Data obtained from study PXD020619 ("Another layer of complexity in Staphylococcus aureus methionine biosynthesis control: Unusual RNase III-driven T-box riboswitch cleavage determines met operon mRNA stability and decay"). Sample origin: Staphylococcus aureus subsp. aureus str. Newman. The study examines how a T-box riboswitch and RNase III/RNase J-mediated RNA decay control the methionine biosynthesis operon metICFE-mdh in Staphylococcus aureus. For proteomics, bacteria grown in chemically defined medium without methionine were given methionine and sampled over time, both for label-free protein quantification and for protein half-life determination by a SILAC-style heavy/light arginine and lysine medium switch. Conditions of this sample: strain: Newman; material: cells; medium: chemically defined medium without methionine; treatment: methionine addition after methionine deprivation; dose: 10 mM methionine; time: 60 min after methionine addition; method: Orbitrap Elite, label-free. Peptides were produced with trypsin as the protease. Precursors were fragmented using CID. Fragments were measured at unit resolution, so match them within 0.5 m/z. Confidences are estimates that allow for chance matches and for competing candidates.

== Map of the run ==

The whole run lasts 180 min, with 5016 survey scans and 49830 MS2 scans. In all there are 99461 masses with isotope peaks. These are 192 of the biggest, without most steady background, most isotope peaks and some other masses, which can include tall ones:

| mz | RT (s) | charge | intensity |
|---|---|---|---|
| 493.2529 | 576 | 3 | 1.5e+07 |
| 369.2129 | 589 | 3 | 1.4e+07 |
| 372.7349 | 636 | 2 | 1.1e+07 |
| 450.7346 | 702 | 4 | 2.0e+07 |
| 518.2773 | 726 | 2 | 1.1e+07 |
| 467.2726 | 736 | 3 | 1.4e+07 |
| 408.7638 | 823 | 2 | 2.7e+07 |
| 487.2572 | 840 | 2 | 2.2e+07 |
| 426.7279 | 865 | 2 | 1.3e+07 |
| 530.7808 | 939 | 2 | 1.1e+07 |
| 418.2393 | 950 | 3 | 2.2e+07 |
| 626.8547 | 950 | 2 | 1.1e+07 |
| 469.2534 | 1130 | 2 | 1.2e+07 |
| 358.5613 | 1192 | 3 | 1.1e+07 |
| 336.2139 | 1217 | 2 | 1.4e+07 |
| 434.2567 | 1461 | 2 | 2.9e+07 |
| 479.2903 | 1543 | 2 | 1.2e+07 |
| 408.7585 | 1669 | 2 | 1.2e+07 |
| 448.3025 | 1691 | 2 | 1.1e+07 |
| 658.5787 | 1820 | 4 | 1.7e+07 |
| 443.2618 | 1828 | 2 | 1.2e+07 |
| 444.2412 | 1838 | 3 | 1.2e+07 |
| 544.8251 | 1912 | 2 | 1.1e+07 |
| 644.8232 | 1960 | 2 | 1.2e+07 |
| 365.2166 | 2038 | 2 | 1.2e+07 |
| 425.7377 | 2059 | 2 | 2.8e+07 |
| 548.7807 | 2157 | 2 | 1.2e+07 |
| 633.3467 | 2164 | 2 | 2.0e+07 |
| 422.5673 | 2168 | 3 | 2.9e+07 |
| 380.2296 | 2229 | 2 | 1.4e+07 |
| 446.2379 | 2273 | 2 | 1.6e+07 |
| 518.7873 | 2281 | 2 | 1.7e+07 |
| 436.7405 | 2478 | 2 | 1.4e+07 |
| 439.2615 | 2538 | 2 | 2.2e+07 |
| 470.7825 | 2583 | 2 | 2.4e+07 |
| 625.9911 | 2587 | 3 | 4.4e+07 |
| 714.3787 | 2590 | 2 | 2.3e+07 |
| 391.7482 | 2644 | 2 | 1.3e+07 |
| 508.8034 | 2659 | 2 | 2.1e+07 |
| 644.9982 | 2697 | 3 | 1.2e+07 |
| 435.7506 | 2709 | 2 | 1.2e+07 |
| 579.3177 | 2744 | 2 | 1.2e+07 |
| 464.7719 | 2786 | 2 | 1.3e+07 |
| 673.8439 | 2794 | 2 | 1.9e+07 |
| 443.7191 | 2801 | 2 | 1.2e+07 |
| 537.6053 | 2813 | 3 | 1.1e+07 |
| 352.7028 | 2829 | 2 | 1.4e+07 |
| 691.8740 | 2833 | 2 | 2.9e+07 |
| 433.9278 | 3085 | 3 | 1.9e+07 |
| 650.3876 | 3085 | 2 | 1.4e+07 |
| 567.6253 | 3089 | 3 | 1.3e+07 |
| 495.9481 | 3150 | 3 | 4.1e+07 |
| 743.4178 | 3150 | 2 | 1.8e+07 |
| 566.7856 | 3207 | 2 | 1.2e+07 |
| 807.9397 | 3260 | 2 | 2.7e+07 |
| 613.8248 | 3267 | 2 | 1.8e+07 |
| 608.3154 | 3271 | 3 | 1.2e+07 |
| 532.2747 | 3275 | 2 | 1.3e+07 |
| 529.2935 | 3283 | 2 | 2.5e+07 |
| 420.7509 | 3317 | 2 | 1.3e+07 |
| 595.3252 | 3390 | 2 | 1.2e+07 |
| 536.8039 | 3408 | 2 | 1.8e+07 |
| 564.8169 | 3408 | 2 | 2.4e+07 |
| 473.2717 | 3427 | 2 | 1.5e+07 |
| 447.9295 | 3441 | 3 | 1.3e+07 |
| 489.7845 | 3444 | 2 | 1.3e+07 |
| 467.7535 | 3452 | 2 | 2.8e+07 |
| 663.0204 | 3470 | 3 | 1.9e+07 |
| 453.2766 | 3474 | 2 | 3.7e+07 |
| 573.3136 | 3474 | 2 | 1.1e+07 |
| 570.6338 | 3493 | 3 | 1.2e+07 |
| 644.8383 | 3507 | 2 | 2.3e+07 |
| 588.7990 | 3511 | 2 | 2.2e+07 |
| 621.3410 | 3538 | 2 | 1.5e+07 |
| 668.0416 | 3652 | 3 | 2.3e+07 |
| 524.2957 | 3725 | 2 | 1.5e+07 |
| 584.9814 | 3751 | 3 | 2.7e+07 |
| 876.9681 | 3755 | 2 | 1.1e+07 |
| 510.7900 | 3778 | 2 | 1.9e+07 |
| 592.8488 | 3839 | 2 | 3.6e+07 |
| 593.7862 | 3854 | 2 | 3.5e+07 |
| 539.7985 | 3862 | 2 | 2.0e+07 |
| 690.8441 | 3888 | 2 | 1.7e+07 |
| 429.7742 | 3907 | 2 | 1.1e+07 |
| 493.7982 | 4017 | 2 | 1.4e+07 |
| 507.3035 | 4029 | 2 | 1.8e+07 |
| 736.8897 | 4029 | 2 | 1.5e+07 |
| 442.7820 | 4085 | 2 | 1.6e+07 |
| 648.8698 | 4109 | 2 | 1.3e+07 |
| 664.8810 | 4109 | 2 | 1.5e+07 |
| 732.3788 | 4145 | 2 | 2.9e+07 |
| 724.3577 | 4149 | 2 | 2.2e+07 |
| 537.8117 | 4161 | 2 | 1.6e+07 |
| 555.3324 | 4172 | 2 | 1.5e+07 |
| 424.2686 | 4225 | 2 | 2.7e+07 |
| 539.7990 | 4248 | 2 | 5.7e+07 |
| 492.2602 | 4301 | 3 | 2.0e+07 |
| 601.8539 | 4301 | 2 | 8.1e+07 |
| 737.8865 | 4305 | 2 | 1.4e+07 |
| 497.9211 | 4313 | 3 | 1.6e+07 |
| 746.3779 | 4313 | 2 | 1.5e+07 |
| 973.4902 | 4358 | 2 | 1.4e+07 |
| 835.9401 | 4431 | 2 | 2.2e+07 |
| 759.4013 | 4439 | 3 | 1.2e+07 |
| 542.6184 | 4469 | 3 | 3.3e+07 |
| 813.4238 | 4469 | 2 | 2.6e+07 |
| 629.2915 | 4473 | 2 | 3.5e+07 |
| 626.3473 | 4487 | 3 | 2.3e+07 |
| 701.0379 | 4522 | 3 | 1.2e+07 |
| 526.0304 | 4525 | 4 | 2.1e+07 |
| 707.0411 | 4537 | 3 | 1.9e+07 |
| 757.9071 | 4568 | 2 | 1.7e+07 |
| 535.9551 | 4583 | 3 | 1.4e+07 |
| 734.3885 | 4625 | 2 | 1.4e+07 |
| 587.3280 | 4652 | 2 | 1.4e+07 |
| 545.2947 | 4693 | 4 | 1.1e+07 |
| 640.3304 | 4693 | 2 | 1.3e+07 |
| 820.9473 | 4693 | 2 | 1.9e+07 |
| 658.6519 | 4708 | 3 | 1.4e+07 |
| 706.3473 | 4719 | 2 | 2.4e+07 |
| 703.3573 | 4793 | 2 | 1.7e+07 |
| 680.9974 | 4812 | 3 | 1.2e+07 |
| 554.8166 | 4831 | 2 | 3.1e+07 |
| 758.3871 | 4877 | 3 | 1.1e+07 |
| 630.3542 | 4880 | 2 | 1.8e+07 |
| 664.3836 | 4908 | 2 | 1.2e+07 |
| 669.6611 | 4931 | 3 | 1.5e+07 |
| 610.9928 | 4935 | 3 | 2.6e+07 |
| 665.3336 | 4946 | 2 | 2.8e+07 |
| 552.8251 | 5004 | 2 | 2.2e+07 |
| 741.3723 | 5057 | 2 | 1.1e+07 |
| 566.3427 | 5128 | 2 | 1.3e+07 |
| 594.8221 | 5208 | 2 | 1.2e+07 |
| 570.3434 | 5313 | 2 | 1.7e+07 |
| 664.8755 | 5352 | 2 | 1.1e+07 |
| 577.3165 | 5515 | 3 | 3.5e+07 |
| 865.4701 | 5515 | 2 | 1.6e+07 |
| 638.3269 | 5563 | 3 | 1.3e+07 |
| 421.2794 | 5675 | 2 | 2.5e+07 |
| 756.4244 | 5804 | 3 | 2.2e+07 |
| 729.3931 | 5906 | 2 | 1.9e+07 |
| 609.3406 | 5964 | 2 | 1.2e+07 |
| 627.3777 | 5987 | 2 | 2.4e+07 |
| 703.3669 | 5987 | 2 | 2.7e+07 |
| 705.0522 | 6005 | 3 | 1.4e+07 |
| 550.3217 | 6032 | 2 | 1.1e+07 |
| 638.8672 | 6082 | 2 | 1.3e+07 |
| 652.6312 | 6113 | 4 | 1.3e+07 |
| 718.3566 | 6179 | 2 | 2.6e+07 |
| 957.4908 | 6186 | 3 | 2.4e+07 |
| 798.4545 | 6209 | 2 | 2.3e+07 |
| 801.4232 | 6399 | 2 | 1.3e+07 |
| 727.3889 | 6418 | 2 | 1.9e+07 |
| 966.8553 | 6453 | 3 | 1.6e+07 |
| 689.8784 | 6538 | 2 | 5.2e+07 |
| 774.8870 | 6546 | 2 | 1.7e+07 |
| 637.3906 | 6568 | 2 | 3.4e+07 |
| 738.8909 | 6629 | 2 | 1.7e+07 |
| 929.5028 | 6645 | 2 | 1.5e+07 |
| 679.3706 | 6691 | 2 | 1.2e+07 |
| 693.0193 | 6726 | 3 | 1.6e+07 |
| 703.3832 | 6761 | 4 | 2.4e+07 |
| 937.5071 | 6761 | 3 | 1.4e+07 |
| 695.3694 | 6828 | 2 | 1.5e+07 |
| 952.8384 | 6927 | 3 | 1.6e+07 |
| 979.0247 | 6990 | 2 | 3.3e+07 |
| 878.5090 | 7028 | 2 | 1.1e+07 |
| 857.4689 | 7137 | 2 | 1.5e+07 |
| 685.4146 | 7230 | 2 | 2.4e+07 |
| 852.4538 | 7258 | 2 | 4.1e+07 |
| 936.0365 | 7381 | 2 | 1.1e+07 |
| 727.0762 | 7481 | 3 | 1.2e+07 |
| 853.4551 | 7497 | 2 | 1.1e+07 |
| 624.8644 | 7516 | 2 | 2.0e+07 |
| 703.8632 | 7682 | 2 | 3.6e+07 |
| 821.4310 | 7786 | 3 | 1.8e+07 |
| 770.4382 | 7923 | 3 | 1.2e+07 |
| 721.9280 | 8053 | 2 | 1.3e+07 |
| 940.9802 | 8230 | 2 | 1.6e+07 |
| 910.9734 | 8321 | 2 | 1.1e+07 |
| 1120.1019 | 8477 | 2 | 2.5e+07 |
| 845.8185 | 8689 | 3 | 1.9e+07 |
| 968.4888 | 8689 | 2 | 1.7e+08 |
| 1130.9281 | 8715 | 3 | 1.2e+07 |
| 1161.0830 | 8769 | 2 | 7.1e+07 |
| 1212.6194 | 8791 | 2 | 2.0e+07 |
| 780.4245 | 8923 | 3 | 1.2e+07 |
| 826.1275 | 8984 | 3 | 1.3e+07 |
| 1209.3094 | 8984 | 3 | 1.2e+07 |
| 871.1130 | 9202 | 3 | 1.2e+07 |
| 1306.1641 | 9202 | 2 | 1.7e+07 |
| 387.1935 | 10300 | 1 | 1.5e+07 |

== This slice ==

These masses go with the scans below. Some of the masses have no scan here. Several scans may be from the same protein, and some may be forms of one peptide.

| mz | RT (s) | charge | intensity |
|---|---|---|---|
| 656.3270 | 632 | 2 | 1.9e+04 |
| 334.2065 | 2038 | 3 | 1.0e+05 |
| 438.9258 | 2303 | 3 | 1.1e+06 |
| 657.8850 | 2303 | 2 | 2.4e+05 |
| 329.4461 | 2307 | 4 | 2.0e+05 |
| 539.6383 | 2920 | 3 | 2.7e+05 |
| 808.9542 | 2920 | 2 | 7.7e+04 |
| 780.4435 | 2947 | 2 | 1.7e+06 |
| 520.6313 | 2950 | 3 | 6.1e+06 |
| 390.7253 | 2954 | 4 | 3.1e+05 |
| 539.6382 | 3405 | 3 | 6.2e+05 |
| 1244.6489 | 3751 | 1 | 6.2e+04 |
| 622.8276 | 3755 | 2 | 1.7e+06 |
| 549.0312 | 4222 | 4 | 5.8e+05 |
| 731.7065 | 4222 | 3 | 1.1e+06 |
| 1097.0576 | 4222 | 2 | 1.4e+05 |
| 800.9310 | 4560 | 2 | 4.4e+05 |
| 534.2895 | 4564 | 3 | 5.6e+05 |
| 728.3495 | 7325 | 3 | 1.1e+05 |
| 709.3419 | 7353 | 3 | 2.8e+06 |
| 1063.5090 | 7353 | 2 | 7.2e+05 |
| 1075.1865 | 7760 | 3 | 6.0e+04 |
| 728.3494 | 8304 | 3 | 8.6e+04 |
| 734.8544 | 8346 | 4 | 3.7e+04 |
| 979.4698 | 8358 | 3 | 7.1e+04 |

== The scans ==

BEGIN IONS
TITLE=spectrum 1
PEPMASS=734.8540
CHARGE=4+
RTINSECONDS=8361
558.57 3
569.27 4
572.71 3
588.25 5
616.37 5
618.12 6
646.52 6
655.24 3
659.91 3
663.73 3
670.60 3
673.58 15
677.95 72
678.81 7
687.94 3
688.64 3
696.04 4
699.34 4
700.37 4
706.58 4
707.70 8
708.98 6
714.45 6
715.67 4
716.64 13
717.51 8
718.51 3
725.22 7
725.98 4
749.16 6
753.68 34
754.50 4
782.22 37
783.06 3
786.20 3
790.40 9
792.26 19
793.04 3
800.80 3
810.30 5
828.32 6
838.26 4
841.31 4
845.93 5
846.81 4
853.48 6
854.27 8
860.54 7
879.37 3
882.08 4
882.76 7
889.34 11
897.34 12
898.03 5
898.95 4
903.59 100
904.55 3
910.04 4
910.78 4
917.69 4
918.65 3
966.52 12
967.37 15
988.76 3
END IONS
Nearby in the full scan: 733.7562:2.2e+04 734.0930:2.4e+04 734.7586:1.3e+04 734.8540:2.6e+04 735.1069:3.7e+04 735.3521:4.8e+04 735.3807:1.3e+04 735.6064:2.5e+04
Match: no reliable match

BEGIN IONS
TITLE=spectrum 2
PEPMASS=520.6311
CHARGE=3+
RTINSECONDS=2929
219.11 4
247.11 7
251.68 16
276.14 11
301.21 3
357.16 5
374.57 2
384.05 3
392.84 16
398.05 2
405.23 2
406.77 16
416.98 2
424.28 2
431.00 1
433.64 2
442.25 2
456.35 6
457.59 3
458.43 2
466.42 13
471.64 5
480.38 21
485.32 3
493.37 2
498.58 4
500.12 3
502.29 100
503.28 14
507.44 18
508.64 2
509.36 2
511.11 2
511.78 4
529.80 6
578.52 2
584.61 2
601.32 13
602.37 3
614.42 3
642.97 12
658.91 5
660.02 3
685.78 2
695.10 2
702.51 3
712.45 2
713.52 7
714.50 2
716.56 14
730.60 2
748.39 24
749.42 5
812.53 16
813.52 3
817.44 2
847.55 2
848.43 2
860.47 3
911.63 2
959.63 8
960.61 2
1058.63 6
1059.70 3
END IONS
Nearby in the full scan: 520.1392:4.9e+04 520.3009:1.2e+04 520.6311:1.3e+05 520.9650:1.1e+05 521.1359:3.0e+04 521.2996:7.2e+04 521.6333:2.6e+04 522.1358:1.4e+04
Match: KLDKEVVFVPETR - 99%
Marked peaks: 276.14: y2, 405.23: y3, 502.29: y4, 251.68: y4²⁺, 601.32: y5, 301.21: y5²⁺, 748.39: y6, 847.55: y7, 716.56: y12²⁺, 485.32: b4, 614.42: b5, 713.52: b6, 812.53: b7, 406.77: b7²⁺, 959.63: b8, 480.38: b8²⁺, 1058.63: b9, 578.52: b10²⁺, 642.97: b11²⁺, 503.28: y4 isotope, 714.50: b6 isotope, 749.42: y6 isotope, 813.52: b7 isotope, 848.43: y7 isotope, 960.61: b8 isotope, 1059.70: b9 isotope

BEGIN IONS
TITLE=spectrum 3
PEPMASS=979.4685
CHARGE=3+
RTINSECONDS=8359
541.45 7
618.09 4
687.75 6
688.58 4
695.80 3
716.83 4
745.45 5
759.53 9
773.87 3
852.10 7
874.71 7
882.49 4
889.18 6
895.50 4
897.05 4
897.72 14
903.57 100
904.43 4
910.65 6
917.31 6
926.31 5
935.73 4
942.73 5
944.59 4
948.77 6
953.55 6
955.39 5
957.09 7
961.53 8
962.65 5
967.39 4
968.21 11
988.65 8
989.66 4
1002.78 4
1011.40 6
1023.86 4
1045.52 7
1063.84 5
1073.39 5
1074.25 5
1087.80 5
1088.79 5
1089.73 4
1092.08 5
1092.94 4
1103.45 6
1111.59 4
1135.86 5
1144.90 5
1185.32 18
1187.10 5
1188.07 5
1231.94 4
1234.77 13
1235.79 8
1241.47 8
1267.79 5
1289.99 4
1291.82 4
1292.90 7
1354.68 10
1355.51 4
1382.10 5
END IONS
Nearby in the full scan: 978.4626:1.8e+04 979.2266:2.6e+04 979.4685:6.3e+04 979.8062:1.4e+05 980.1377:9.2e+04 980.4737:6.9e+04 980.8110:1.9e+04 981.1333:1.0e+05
Match: unassigned

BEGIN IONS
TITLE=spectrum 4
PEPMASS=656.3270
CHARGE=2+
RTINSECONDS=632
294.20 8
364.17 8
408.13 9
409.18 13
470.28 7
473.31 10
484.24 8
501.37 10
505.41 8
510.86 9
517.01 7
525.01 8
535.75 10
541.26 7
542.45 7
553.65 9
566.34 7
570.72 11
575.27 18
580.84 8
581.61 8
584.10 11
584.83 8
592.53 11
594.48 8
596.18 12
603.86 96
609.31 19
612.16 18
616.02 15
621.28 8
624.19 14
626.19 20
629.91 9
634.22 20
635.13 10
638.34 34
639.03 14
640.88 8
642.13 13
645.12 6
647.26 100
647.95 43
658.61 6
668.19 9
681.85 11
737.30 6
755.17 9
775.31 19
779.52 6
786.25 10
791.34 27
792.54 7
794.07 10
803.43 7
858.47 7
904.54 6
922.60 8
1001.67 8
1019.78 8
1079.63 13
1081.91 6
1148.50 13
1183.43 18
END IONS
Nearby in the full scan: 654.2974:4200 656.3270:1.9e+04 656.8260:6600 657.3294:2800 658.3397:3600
Match: YEDLDGKKESK - 90%
Marked peaks: 791.34: y7, 904.54: y8, 1019.78: y9, 408.13: b3, 473.31: y4-H2O, 1001.67: y9-H2O, 803.43: b7-H2O, 1148.50: y10 or b10-NH3, 647.26: p-H2O²⁺, 792.54: y7 isotope

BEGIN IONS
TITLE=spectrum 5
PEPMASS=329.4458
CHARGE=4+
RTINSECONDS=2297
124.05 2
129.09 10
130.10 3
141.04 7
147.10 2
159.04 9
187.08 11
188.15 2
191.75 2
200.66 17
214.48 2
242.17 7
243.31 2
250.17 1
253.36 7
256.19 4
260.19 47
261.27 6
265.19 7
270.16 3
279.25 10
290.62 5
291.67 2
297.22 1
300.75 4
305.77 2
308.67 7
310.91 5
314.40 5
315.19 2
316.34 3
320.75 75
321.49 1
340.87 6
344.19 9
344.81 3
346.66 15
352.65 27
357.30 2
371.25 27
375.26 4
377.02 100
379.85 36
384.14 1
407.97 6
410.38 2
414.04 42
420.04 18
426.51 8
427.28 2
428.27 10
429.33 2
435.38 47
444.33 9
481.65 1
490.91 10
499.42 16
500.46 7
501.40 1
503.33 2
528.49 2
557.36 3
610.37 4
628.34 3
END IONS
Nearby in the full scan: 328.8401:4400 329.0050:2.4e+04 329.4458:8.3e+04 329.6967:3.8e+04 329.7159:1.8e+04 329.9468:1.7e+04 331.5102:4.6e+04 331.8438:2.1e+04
Match: GEKLEAAIKDLK - 99%
Marked peaks: 147.10: y1, 260.19: y2, 375.26: y3, 344.19: y6²⁺, 379.85: y7²⁺, 444.33: y8²⁺, 377.02: y10³⁺, 420.04: y11³⁺, 187.08: b2, 428.27: b4, 557.36: b5, 279.25: b5²⁺, 628.34: b6, 352.65: b10³⁺, 129.09: y1-H2O, 242.17: y2-H2O, 357.30: y3-H2O, 435.38: y8-H2O²⁺, 159.04: a2, 429.33: b4 isotope

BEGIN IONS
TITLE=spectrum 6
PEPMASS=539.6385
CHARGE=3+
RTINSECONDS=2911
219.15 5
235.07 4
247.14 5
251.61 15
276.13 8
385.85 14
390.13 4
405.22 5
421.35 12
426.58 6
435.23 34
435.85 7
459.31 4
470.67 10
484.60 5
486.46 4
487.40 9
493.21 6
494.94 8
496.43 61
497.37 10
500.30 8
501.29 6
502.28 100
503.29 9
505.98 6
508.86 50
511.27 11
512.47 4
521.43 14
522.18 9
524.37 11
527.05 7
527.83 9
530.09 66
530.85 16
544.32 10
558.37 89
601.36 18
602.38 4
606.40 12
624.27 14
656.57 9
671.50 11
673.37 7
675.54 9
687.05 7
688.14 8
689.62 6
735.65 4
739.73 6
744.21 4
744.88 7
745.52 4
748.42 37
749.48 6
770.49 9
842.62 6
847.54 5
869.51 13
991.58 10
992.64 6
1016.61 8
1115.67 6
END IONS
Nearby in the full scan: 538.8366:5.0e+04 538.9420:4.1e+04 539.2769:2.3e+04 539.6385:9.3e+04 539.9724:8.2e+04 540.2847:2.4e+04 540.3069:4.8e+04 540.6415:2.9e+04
Match: KLD[Carbamidomethyl]KEVVFVPETR - 50%; KLDK[Carbamidomethyl]EVVFVPETR - 15%; [Carbamidomethyl]-KLDKEVVFVPETR - 5%
Marked peaks (best match): 276.13: y2, 405.22: y3, 502.28: y4, 601.36: y5, 748.42: y6, 847.54: y7, 744.88: y12²⁺, 770.49: b6, 385.85: b6²⁺, 869.51: b7, 435.23: b7²⁺, 1016.61: b8, 508.86: b8²⁺, 1115.67: b9, 558.37: b9²⁺, 524.37: b4-H2O, 671.50: b11²⁺ or b5, 503.29: y4 isotope, 749.48: y6 isotope

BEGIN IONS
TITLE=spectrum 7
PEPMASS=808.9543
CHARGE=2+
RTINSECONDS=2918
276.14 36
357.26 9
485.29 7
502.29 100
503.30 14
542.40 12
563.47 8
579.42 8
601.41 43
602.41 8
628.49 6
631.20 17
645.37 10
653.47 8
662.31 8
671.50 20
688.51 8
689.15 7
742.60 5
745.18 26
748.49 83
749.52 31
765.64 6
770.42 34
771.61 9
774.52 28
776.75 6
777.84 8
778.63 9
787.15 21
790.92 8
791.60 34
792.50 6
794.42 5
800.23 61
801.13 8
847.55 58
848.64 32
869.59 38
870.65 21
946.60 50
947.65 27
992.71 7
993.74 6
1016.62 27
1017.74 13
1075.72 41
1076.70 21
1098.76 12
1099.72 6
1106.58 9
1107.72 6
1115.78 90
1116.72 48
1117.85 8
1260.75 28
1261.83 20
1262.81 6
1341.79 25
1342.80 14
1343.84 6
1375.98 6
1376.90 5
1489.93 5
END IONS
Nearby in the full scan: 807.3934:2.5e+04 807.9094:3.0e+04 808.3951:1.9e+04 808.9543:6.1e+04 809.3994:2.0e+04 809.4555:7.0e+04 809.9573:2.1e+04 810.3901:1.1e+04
Against scan 2, the neutral mass is about 57.02 Da heavier. Recurring here: scan 2's y2, y4, y5, y6 and y7. Shifted by that mass: that scan's b4 to 542.40, b5 to 671.50, b6 to 770.42, b7 to 869.59, b8 to 1016.62.
Match: KLDK[Carbamidomethyl]EVVFVPETR - 75%
Marked peaks: 276.14: y2, 502.29: y4, 601.41: y5, 748.49: y6, 847.55: y7, 946.60: y8, 1075.72: y9, 1260.75: y10, 631.20: y10²⁺, 1375.98: y11, 688.51: y11²⁺, 745.18: y12²⁺, 357.26: b3, 542.40: b4, 671.50: b5, 770.42: b6, 869.59: b7, 1016.62: b8, 1115.78: b9, 1341.79: b11, 485.29: y4-NH3, 653.47: b5-H2O, 1098.76: b9-NH3, 742.60: a6, 800.23: p-H2O²⁺, 503.30: y4 isotope, 602.41: y5 isotope, 749.52: y6 isotope, 771.61: b6 isotope, 848.64: y7 isotope, 870.65: b7 isotope, 947.65: y8 isotope, 1017.74: b8 isotope, 1076.70: y9 isotope, 1099.72: b9-NH3 isotope, 1116.72: b9 isotope, 1261.83: y10 isotope, 1342.80: b11 isotope, 1376.90: y11 isotope

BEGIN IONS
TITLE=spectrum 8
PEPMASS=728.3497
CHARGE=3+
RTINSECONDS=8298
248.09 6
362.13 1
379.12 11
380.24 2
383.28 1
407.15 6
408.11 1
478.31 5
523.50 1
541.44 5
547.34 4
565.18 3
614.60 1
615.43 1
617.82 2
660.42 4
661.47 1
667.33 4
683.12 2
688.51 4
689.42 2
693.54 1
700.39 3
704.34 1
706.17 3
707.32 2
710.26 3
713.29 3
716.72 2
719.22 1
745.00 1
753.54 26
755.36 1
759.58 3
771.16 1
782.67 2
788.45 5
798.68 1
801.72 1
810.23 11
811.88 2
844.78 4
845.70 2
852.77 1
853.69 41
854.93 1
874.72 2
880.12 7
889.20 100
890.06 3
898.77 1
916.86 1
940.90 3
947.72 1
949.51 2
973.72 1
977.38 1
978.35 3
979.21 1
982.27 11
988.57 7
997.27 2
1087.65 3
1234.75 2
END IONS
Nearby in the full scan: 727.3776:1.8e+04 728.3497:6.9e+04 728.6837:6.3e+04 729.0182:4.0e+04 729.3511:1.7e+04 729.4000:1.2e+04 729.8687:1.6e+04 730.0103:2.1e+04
Match: [Carbamidomethyl]-YWASLGDVFVNDAFGTAHR - 80%
Marked peaks: 541.44: y5, 688.51: y6, 759.58: y7, 988.57: y9, 1087.65: y10, 667.33: y12²⁺, 753.54: y14²⁺, 810.23: y15²⁺, 853.69: y16²⁺, 889.20: y17²⁺, 982.27: y18²⁺, 407.15: b2, 478.31: b3, 880.12: y17-H2O²⁺, 547.34: b4-H2O, 660.42: b5-H2O, 408.11: b2 isotope, 661.47: b5-H2O isotope, 689.42: y6 isotope

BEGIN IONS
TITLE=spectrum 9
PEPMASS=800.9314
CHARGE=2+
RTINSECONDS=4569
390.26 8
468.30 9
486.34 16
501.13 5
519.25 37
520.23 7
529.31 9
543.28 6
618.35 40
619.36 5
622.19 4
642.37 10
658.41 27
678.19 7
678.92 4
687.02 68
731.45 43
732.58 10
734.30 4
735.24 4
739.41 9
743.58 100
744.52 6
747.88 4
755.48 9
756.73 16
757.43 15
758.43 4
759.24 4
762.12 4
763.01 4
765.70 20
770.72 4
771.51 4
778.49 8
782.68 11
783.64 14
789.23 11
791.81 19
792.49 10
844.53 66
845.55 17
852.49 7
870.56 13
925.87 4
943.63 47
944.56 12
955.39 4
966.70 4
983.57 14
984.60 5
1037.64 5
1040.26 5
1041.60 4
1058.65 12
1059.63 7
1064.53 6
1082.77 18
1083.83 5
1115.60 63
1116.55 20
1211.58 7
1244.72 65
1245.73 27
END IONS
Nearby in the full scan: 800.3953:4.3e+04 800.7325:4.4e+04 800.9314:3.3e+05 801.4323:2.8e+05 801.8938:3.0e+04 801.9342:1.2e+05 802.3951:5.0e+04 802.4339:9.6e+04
Match: DLKEGDVLLVENTR - 99%
Marked peaks: 390.26: y3, 519.25: y4, 618.35: y5, 731.45: y6, 844.53: y7, 943.63: y8, 1058.65: y9, 1115.60: y10, 1244.72: y11, 687.02: y12²⁺, 743.58: y13²⁺, 486.34: b4, 543.28: b5, 658.41: b6, 757.43: b7, 870.56: b8, 983.57: b9, 1082.77: b10, 1211.58: b11, 1041.60: y9-NH3, 468.30: b4-H2O, 739.41: b7-H2O, 852.49: b8-H2O, 966.70: b9-NH3, 791.81: p-H2O²⁺, 520.23: y4 isotope, 619.36: y5 isotope, 732.58: y6 isotope, 758.43: b7 isotope, 845.55: y7 isotope, 944.56: y8 isotope, 984.60: b9 isotope, 1059.63: y9 isotope, 1083.83: b10 isotope, 1116.55: y10 isotope, 1245.73: y11 isotope

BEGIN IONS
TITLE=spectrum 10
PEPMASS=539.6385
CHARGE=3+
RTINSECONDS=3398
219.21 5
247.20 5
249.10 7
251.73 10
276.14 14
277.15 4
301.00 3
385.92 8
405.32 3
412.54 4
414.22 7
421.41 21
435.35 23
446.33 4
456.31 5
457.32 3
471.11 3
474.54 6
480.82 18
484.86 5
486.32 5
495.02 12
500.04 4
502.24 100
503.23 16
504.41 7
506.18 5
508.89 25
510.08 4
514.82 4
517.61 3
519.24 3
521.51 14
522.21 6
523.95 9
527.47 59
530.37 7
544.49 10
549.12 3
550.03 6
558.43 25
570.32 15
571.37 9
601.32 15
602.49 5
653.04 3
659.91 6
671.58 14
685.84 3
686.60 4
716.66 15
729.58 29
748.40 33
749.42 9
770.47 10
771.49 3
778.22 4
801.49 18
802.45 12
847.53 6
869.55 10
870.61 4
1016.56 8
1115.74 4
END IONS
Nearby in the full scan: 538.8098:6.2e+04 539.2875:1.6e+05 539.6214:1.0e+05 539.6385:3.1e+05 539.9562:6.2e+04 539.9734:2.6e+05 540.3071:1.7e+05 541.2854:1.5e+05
Relative to scan 2, the neutral mass is about 57.02 Da heavier. Recurring here: that scan's y2, y3, y4, y5, y6, y7 and y12²⁺. Shifted by that mass, divided by the ion's charge: scan 2's b6 to 770.47, b7 to 869.55, b7²⁺ to 435.35, b8 to 1016.56, b8²⁺ to 508.89.
Match: [Carbamidomethyl]-KLDKEVVFVPETR - 60%; K[Carbamidomethyl]LDKEVVFVPETR - 25%
Marked peaks (best match): 276.14: y2, 405.32: y3, 502.24: y4, 601.32: y5, 748.40: y6, 847.53: y7, 659.91: y11²⁺, 716.66: y12²⁺, 414.22: b3, 770.47: b6, 385.92: b6²⁺, 869.55: b7, 435.35: b7²⁺, 1016.56: b8, 508.89: b8²⁺, 1115.74: b9, 558.43: b9²⁺, 671.58: b11²⁺, 251.73: y4²⁺ or b6-H2O³⁺, 503.23: y4 isotope, 749.42: y6 isotope, 771.49: b6 isotope, 870.61: b7 isotope

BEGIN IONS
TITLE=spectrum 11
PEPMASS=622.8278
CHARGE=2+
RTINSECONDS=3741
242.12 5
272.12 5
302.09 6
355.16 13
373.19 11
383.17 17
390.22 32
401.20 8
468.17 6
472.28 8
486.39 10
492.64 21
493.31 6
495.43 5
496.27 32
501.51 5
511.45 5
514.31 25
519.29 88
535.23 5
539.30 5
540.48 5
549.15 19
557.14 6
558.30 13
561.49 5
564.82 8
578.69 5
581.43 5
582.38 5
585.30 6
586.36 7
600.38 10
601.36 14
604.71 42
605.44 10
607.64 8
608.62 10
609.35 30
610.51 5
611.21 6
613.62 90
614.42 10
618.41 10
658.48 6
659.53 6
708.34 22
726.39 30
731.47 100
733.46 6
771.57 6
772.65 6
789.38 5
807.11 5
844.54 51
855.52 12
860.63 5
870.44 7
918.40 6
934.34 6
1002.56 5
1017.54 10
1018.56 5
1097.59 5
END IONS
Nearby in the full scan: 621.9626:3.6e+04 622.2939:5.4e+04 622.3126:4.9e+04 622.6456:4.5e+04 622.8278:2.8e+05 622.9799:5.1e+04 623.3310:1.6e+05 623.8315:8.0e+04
Compared with scan 9, the neutral mass is about 356.21 Da lighter. Shared peaks include scan 9's y3, y4, y5, y6 and y7. Moved by the same mass: that scan's b6 to 302.09 (b3 here), b7 to 401.20 (b4 here), b8 to 514.31 (b5 here), b10 to 726.39 (b7 here), b11 to 855.52 (b8 here).
Match: EGDVLLVENTR - 99%
Marked peaks: 390.22: y3, 519.29: y4, 618.41: y5, 731.47: y6, 844.54: y7, 472.28: y8²⁺, 558.30: y10²⁺, 302.09: b3, 401.20: b4, 514.31: b5, 726.39: b7, 855.52: b8, 600.38: y5-H2O, 601.36: y5-NH3, 1097.59: y10-H2O, 383.17: b4-H2O, 496.27: b5-H2O, 609.35: b6-H2O, 708.34: b7-H2O, 373.19: a4 or y3-NH3, 613.62: p-H2O²⁺, 610.51: b6-H2O isotope

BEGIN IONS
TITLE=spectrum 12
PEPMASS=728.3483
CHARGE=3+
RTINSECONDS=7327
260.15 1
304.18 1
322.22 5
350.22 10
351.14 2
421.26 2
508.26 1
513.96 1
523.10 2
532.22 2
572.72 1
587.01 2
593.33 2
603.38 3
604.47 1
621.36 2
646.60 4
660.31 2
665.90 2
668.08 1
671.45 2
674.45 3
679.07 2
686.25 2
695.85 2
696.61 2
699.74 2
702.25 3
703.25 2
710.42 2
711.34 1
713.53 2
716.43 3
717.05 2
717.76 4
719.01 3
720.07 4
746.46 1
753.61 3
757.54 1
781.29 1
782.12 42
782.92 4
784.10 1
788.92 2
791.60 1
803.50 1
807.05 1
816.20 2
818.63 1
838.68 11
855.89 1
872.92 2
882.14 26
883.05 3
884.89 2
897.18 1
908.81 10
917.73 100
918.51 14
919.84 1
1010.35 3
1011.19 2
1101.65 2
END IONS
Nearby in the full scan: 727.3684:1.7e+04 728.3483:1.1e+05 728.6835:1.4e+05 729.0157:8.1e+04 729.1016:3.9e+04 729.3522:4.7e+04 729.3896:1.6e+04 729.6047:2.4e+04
Match: YWASLGDVFVNDAFGTAH[Carbamidomethyl]R - 65%
Marked peaks: 646.60: y11²⁺, 695.85: y12²⁺, 753.61: y13²⁺, 782.12: y14²⁺, 838.68: y15²⁺, 882.14: y16²⁺, 917.73: y17²⁺, 1010.35: y18²⁺, 350.22: b2, 621.36: b5, 720.07: b13²⁺, 603.38: b5-H2O, 322.22: a2, 908.81: y17-H2O²⁺ or y17-NH3²⁺, 351.14: b2 isotope, 604.47: b5-H2O isotope

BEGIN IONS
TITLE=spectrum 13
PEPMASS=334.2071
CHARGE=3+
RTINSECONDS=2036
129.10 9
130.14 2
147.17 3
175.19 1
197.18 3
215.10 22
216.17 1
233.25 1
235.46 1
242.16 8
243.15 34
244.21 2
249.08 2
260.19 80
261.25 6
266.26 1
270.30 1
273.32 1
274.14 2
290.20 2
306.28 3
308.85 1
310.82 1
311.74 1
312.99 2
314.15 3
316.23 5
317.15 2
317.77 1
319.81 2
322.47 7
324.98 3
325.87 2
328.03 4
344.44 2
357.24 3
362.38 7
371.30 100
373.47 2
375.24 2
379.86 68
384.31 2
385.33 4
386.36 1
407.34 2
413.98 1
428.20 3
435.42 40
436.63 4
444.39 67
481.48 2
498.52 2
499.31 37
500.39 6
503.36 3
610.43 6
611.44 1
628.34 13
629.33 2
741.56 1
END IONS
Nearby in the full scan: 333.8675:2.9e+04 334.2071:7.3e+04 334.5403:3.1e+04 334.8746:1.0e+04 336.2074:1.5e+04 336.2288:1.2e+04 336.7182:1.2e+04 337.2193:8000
Compared with scan 5, the neutral mass is about 314.15 Da lighter. The peaks in common include scan 5's y1, y2, y3, y6²⁺, y7²⁺ and y8²⁺. Shifted by that mass: scan 5's b5 to 243.15 (b2 here), b6 to 314.15 (b3 here).
Match: LEAAIKDLK - 99%
Marked peaks: 147.17: y1, 260.19: y2, 375.24: y3, 503.36: y4, 344.44: y6²⁺, 379.86: y7²⁺, 444.39: y8²⁺, 243.15: b2, 314.15: b3, 385.33: b4, 371.30: b7²⁺, 129.10: y1-H2O, 242.16: y2-H2O, 357.24: y3-H2O, 435.42: y8-H2O²⁺, 215.10: a2, 386.36: b4 isotope

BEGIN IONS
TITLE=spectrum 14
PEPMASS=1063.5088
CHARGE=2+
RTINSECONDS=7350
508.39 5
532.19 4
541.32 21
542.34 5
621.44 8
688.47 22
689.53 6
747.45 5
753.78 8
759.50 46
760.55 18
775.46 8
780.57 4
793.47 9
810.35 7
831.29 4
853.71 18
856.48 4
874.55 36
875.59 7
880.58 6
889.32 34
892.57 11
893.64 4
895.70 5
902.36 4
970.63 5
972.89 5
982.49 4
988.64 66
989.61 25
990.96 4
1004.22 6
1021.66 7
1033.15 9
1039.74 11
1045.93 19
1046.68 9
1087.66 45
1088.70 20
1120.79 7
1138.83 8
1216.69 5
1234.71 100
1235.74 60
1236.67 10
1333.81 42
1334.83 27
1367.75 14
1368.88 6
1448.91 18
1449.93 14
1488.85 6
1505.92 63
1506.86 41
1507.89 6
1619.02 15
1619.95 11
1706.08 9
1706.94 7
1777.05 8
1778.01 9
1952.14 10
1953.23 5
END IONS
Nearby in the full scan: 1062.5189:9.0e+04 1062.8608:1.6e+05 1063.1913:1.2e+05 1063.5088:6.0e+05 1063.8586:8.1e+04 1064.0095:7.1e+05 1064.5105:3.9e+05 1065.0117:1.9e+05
Match: YWASLGDVFVNDAFGTAHR - 99%
Marked peaks: 541.32: y5, 688.47: y6, 759.50: y7, 874.55: y8, 988.64: y9, 1087.66: y10, 1234.71: y11, 1333.81: y12, 1448.91: y13, 1505.92: y14, 753.78: y14²⁺, 1619.02: y15, 1706.08: y16, 853.71: y16²⁺, 1777.05: y17, 889.32: y17²⁺, 508.39: b4, 621.44: b5, 793.47: b7, 892.57: b8, 1039.74: b9, 1138.83: b10, 1367.75: b12, 1952.14: b18, 856.48: y8-H2O, 970.63: y9-H2O, 1216.69: y11-H2O, 1488.85: y14-NH3, 775.46: b7-H2O, 1021.66: b9-H2O, 1120.79: b10-H2O, 542.34: y5 isotope, 689.53: y6 isotope, 760.55: y7 isotope, 875.59: y8 isotope, 893.64: b8 isotope, 989.61: y9 isotope, 1088.70: y10 isotope, 1235.74: y11 isotope, 1334.83: y12 isotope, 1368.88: b12 isotope, 1449.93: y13 isotope, 1506.86: y14 isotope, 1619.95: y15 isotope, 1706.94: y16 isotope, 1778.01: y17 isotope, 1953.23: b18 isotope

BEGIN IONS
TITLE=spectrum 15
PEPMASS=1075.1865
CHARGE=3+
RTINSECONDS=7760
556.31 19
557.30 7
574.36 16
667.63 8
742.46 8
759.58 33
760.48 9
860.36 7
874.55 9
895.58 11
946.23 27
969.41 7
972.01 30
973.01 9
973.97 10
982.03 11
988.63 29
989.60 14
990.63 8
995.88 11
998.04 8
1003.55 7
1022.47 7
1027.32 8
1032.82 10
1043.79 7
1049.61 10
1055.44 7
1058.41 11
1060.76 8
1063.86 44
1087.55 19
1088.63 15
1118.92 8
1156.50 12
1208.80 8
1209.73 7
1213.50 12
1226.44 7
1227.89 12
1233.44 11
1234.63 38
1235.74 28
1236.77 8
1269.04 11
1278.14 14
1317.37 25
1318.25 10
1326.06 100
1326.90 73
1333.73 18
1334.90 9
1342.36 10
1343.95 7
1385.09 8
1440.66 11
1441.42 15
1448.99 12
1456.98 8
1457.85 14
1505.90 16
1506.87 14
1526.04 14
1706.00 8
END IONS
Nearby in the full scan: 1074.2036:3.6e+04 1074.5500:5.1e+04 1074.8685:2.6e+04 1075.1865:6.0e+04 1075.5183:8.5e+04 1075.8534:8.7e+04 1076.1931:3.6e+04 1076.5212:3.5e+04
Relative to scan 14, the neutral mass is about 1097.53 Da heavier. The peaks in common include that scan's y8, y9, y10, y11, y12, y13, y14 and y16.
Match: ESKNDPELGKYWASLGDVFVNDAFGTAHR - 99%
Marked peaks: 759.58: y7, 874.55: y8, 988.63: y9, 1087.55: y10, 1234.63: y11, 1333.73: y12, 667.63: y12²⁺, 1448.99: y13, 1505.90: y14, 1706.00: y16, 982.03: y18²⁺, 1063.86: y19²⁺, 1156.50: y21²⁺, 1326.06: y24²⁺, 1440.66: y26²⁺, 1003.55: y27³⁺, 574.36: b5, 860.36: b15²⁺, 946.23: b17²⁺, 995.88: b18²⁺, 1233.44: b22²⁺, 1342.36: b24²⁺, 1456.98: b27²⁺, 742.46: y7-NH3, 556.31: b5-H2O, 895.58: b8-H2O or b24³⁺, 1269.04: b23²⁺ or y23-NH3²⁺, 760.48: y7 isotope, 989.60: y9 isotope, 1088.63: y10 isotope, 1235.74: y11 isotope, 1334.90: y12 isotope, 1506.87: y14 isotope

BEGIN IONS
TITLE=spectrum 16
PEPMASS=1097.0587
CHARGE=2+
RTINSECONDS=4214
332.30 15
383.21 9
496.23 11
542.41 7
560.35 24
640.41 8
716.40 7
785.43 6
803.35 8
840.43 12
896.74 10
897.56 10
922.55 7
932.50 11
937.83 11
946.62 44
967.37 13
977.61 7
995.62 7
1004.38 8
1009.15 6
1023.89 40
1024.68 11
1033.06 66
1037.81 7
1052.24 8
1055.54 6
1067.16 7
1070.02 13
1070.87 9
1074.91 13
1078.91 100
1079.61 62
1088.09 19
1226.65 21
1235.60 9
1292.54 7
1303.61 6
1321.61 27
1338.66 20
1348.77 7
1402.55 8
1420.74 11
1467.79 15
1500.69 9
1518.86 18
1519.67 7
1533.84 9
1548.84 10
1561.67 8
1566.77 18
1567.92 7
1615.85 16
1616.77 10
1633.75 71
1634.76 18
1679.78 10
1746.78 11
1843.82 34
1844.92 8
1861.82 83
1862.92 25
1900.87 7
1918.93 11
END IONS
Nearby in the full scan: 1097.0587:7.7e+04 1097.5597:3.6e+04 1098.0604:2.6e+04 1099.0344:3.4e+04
Relative to scan 11, the neutral mass is about 948.46 Da heavier. Shifted by that mass, divided by the ion's charge: that scan's y3 to 1338.66 (y11 here), y4 to 1467.79 (y12 here), y5 to 1566.77 (y13 here), y6 to 1679.78 (y14 here), y8²⁺ to 946.62 (y16²⁺ here).
Match: EGDVLLVENTRYEDLDGKK - 99%
Marked peaks: 332.30: y3, 560.35: y5, 967.37: y8, 1338.66: y11, 1467.79: y12, 1566.77: y13, 1679.78: y14, 840.43: y14²⁺, 946.62: y16²⁺, 1004.38: y17²⁺, 1226.65: b11, 1518.86: b13, 1633.75: b14, 1746.78: b15, 1861.82: b16, 1918.93: b17, 542.41: y5-H2O, 1321.61: y11-NH3, 1548.84: y13-H2O, 383.21: b4-H2O, 496.23: b5-H2O, 1500.69: b13-H2O, 1615.85: b14-H2O, 1843.82: b16-H2O, 922.55: b16-H2O²⁺, 1900.87: b17-H2O, 1023.89: b18²⁺ or y18-H2O²⁺, 1088.09: p-H2O²⁺, 1519.67: b13 isotope, 1567.92: y13 isotope, 1634.76: b14 isotope, 1844.92: b16-H2O isotope, 1862.92: b16 isotope

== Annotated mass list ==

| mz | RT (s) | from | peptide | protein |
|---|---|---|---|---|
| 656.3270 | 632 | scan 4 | YEDLDGKKESK | pgk |
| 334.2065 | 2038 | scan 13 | LEAAIKDLK | pgk |
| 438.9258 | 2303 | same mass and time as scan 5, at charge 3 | GEKLEAAIKDLK | pgk |
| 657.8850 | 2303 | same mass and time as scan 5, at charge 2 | GEKLEAAIKDLK | pgk |
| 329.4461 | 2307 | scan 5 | GEKLEAAIKDLK | pgk |
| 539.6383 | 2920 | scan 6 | KLD[Carbamidomethyl]KEVVFVPETR (only a guess) | pgk, if the peptide is right |
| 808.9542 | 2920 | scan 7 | KLDK[Carbamidomethyl]EVVFVPETR (uncertain) | pgk, if the peptide is right |
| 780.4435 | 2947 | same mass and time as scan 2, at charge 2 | KLDKEVVFVPETR | pgk |
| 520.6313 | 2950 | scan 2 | KLDKEVVFVPETR | pgk |
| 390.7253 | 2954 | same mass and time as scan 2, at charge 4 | KLDKEVVFVPETR | pgk |
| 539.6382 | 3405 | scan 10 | [Carbamidomethyl]-KLDKEVVFVPETR (site uncertain) | pgk |
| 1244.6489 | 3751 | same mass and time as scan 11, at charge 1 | EGDVLLVENTR | pgk |
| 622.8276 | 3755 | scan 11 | EGDVLLVENTR | pgk |
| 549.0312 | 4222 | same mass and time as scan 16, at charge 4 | EGDVLLVENTRYEDLDGKK | pgk |
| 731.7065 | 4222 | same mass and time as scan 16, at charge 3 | EGDVLLVENTRYEDLDGKK | pgk |
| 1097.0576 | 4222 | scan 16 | EGDVLLVENTRYEDLDGKK | pgk |
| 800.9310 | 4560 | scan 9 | DLKEGDVLLVENTR | pgk |
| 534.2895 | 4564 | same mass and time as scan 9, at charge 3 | DLKEGDVLLVENTR | pgk |
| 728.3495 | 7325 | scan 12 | YWASLGDVFVNDAFGTAH[Carbamidomethyl]R (uncertain) | pgk, if the peptide is right |
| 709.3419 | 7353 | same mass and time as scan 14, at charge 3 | YWASLGDVFVNDAFGTAHR | pgk |
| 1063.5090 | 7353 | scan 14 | YWASLGDVFVNDAFGTAHR | pgk |
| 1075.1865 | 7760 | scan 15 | ESKNDPELGKYWASLGDVFVNDAFGTAHR | pgk |
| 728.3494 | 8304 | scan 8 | [Carbamidomethyl]-YWASLGDVFVNDAFGTAHR (uncertain) | pgk, if the peptide is right |
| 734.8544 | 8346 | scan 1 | unlabelled | - |
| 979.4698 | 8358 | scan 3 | unlabelled | - |

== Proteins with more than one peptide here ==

- Scans 2, 4, 5, 9, 10, 11, 13, 14, 15 and 16: 9 peptides of Phosphoglycerate kinase (pgk, A6QF82). These scans cover residues 84-156 of its 396 residues. Scans 6, 7, 8 and 12 may belong here too.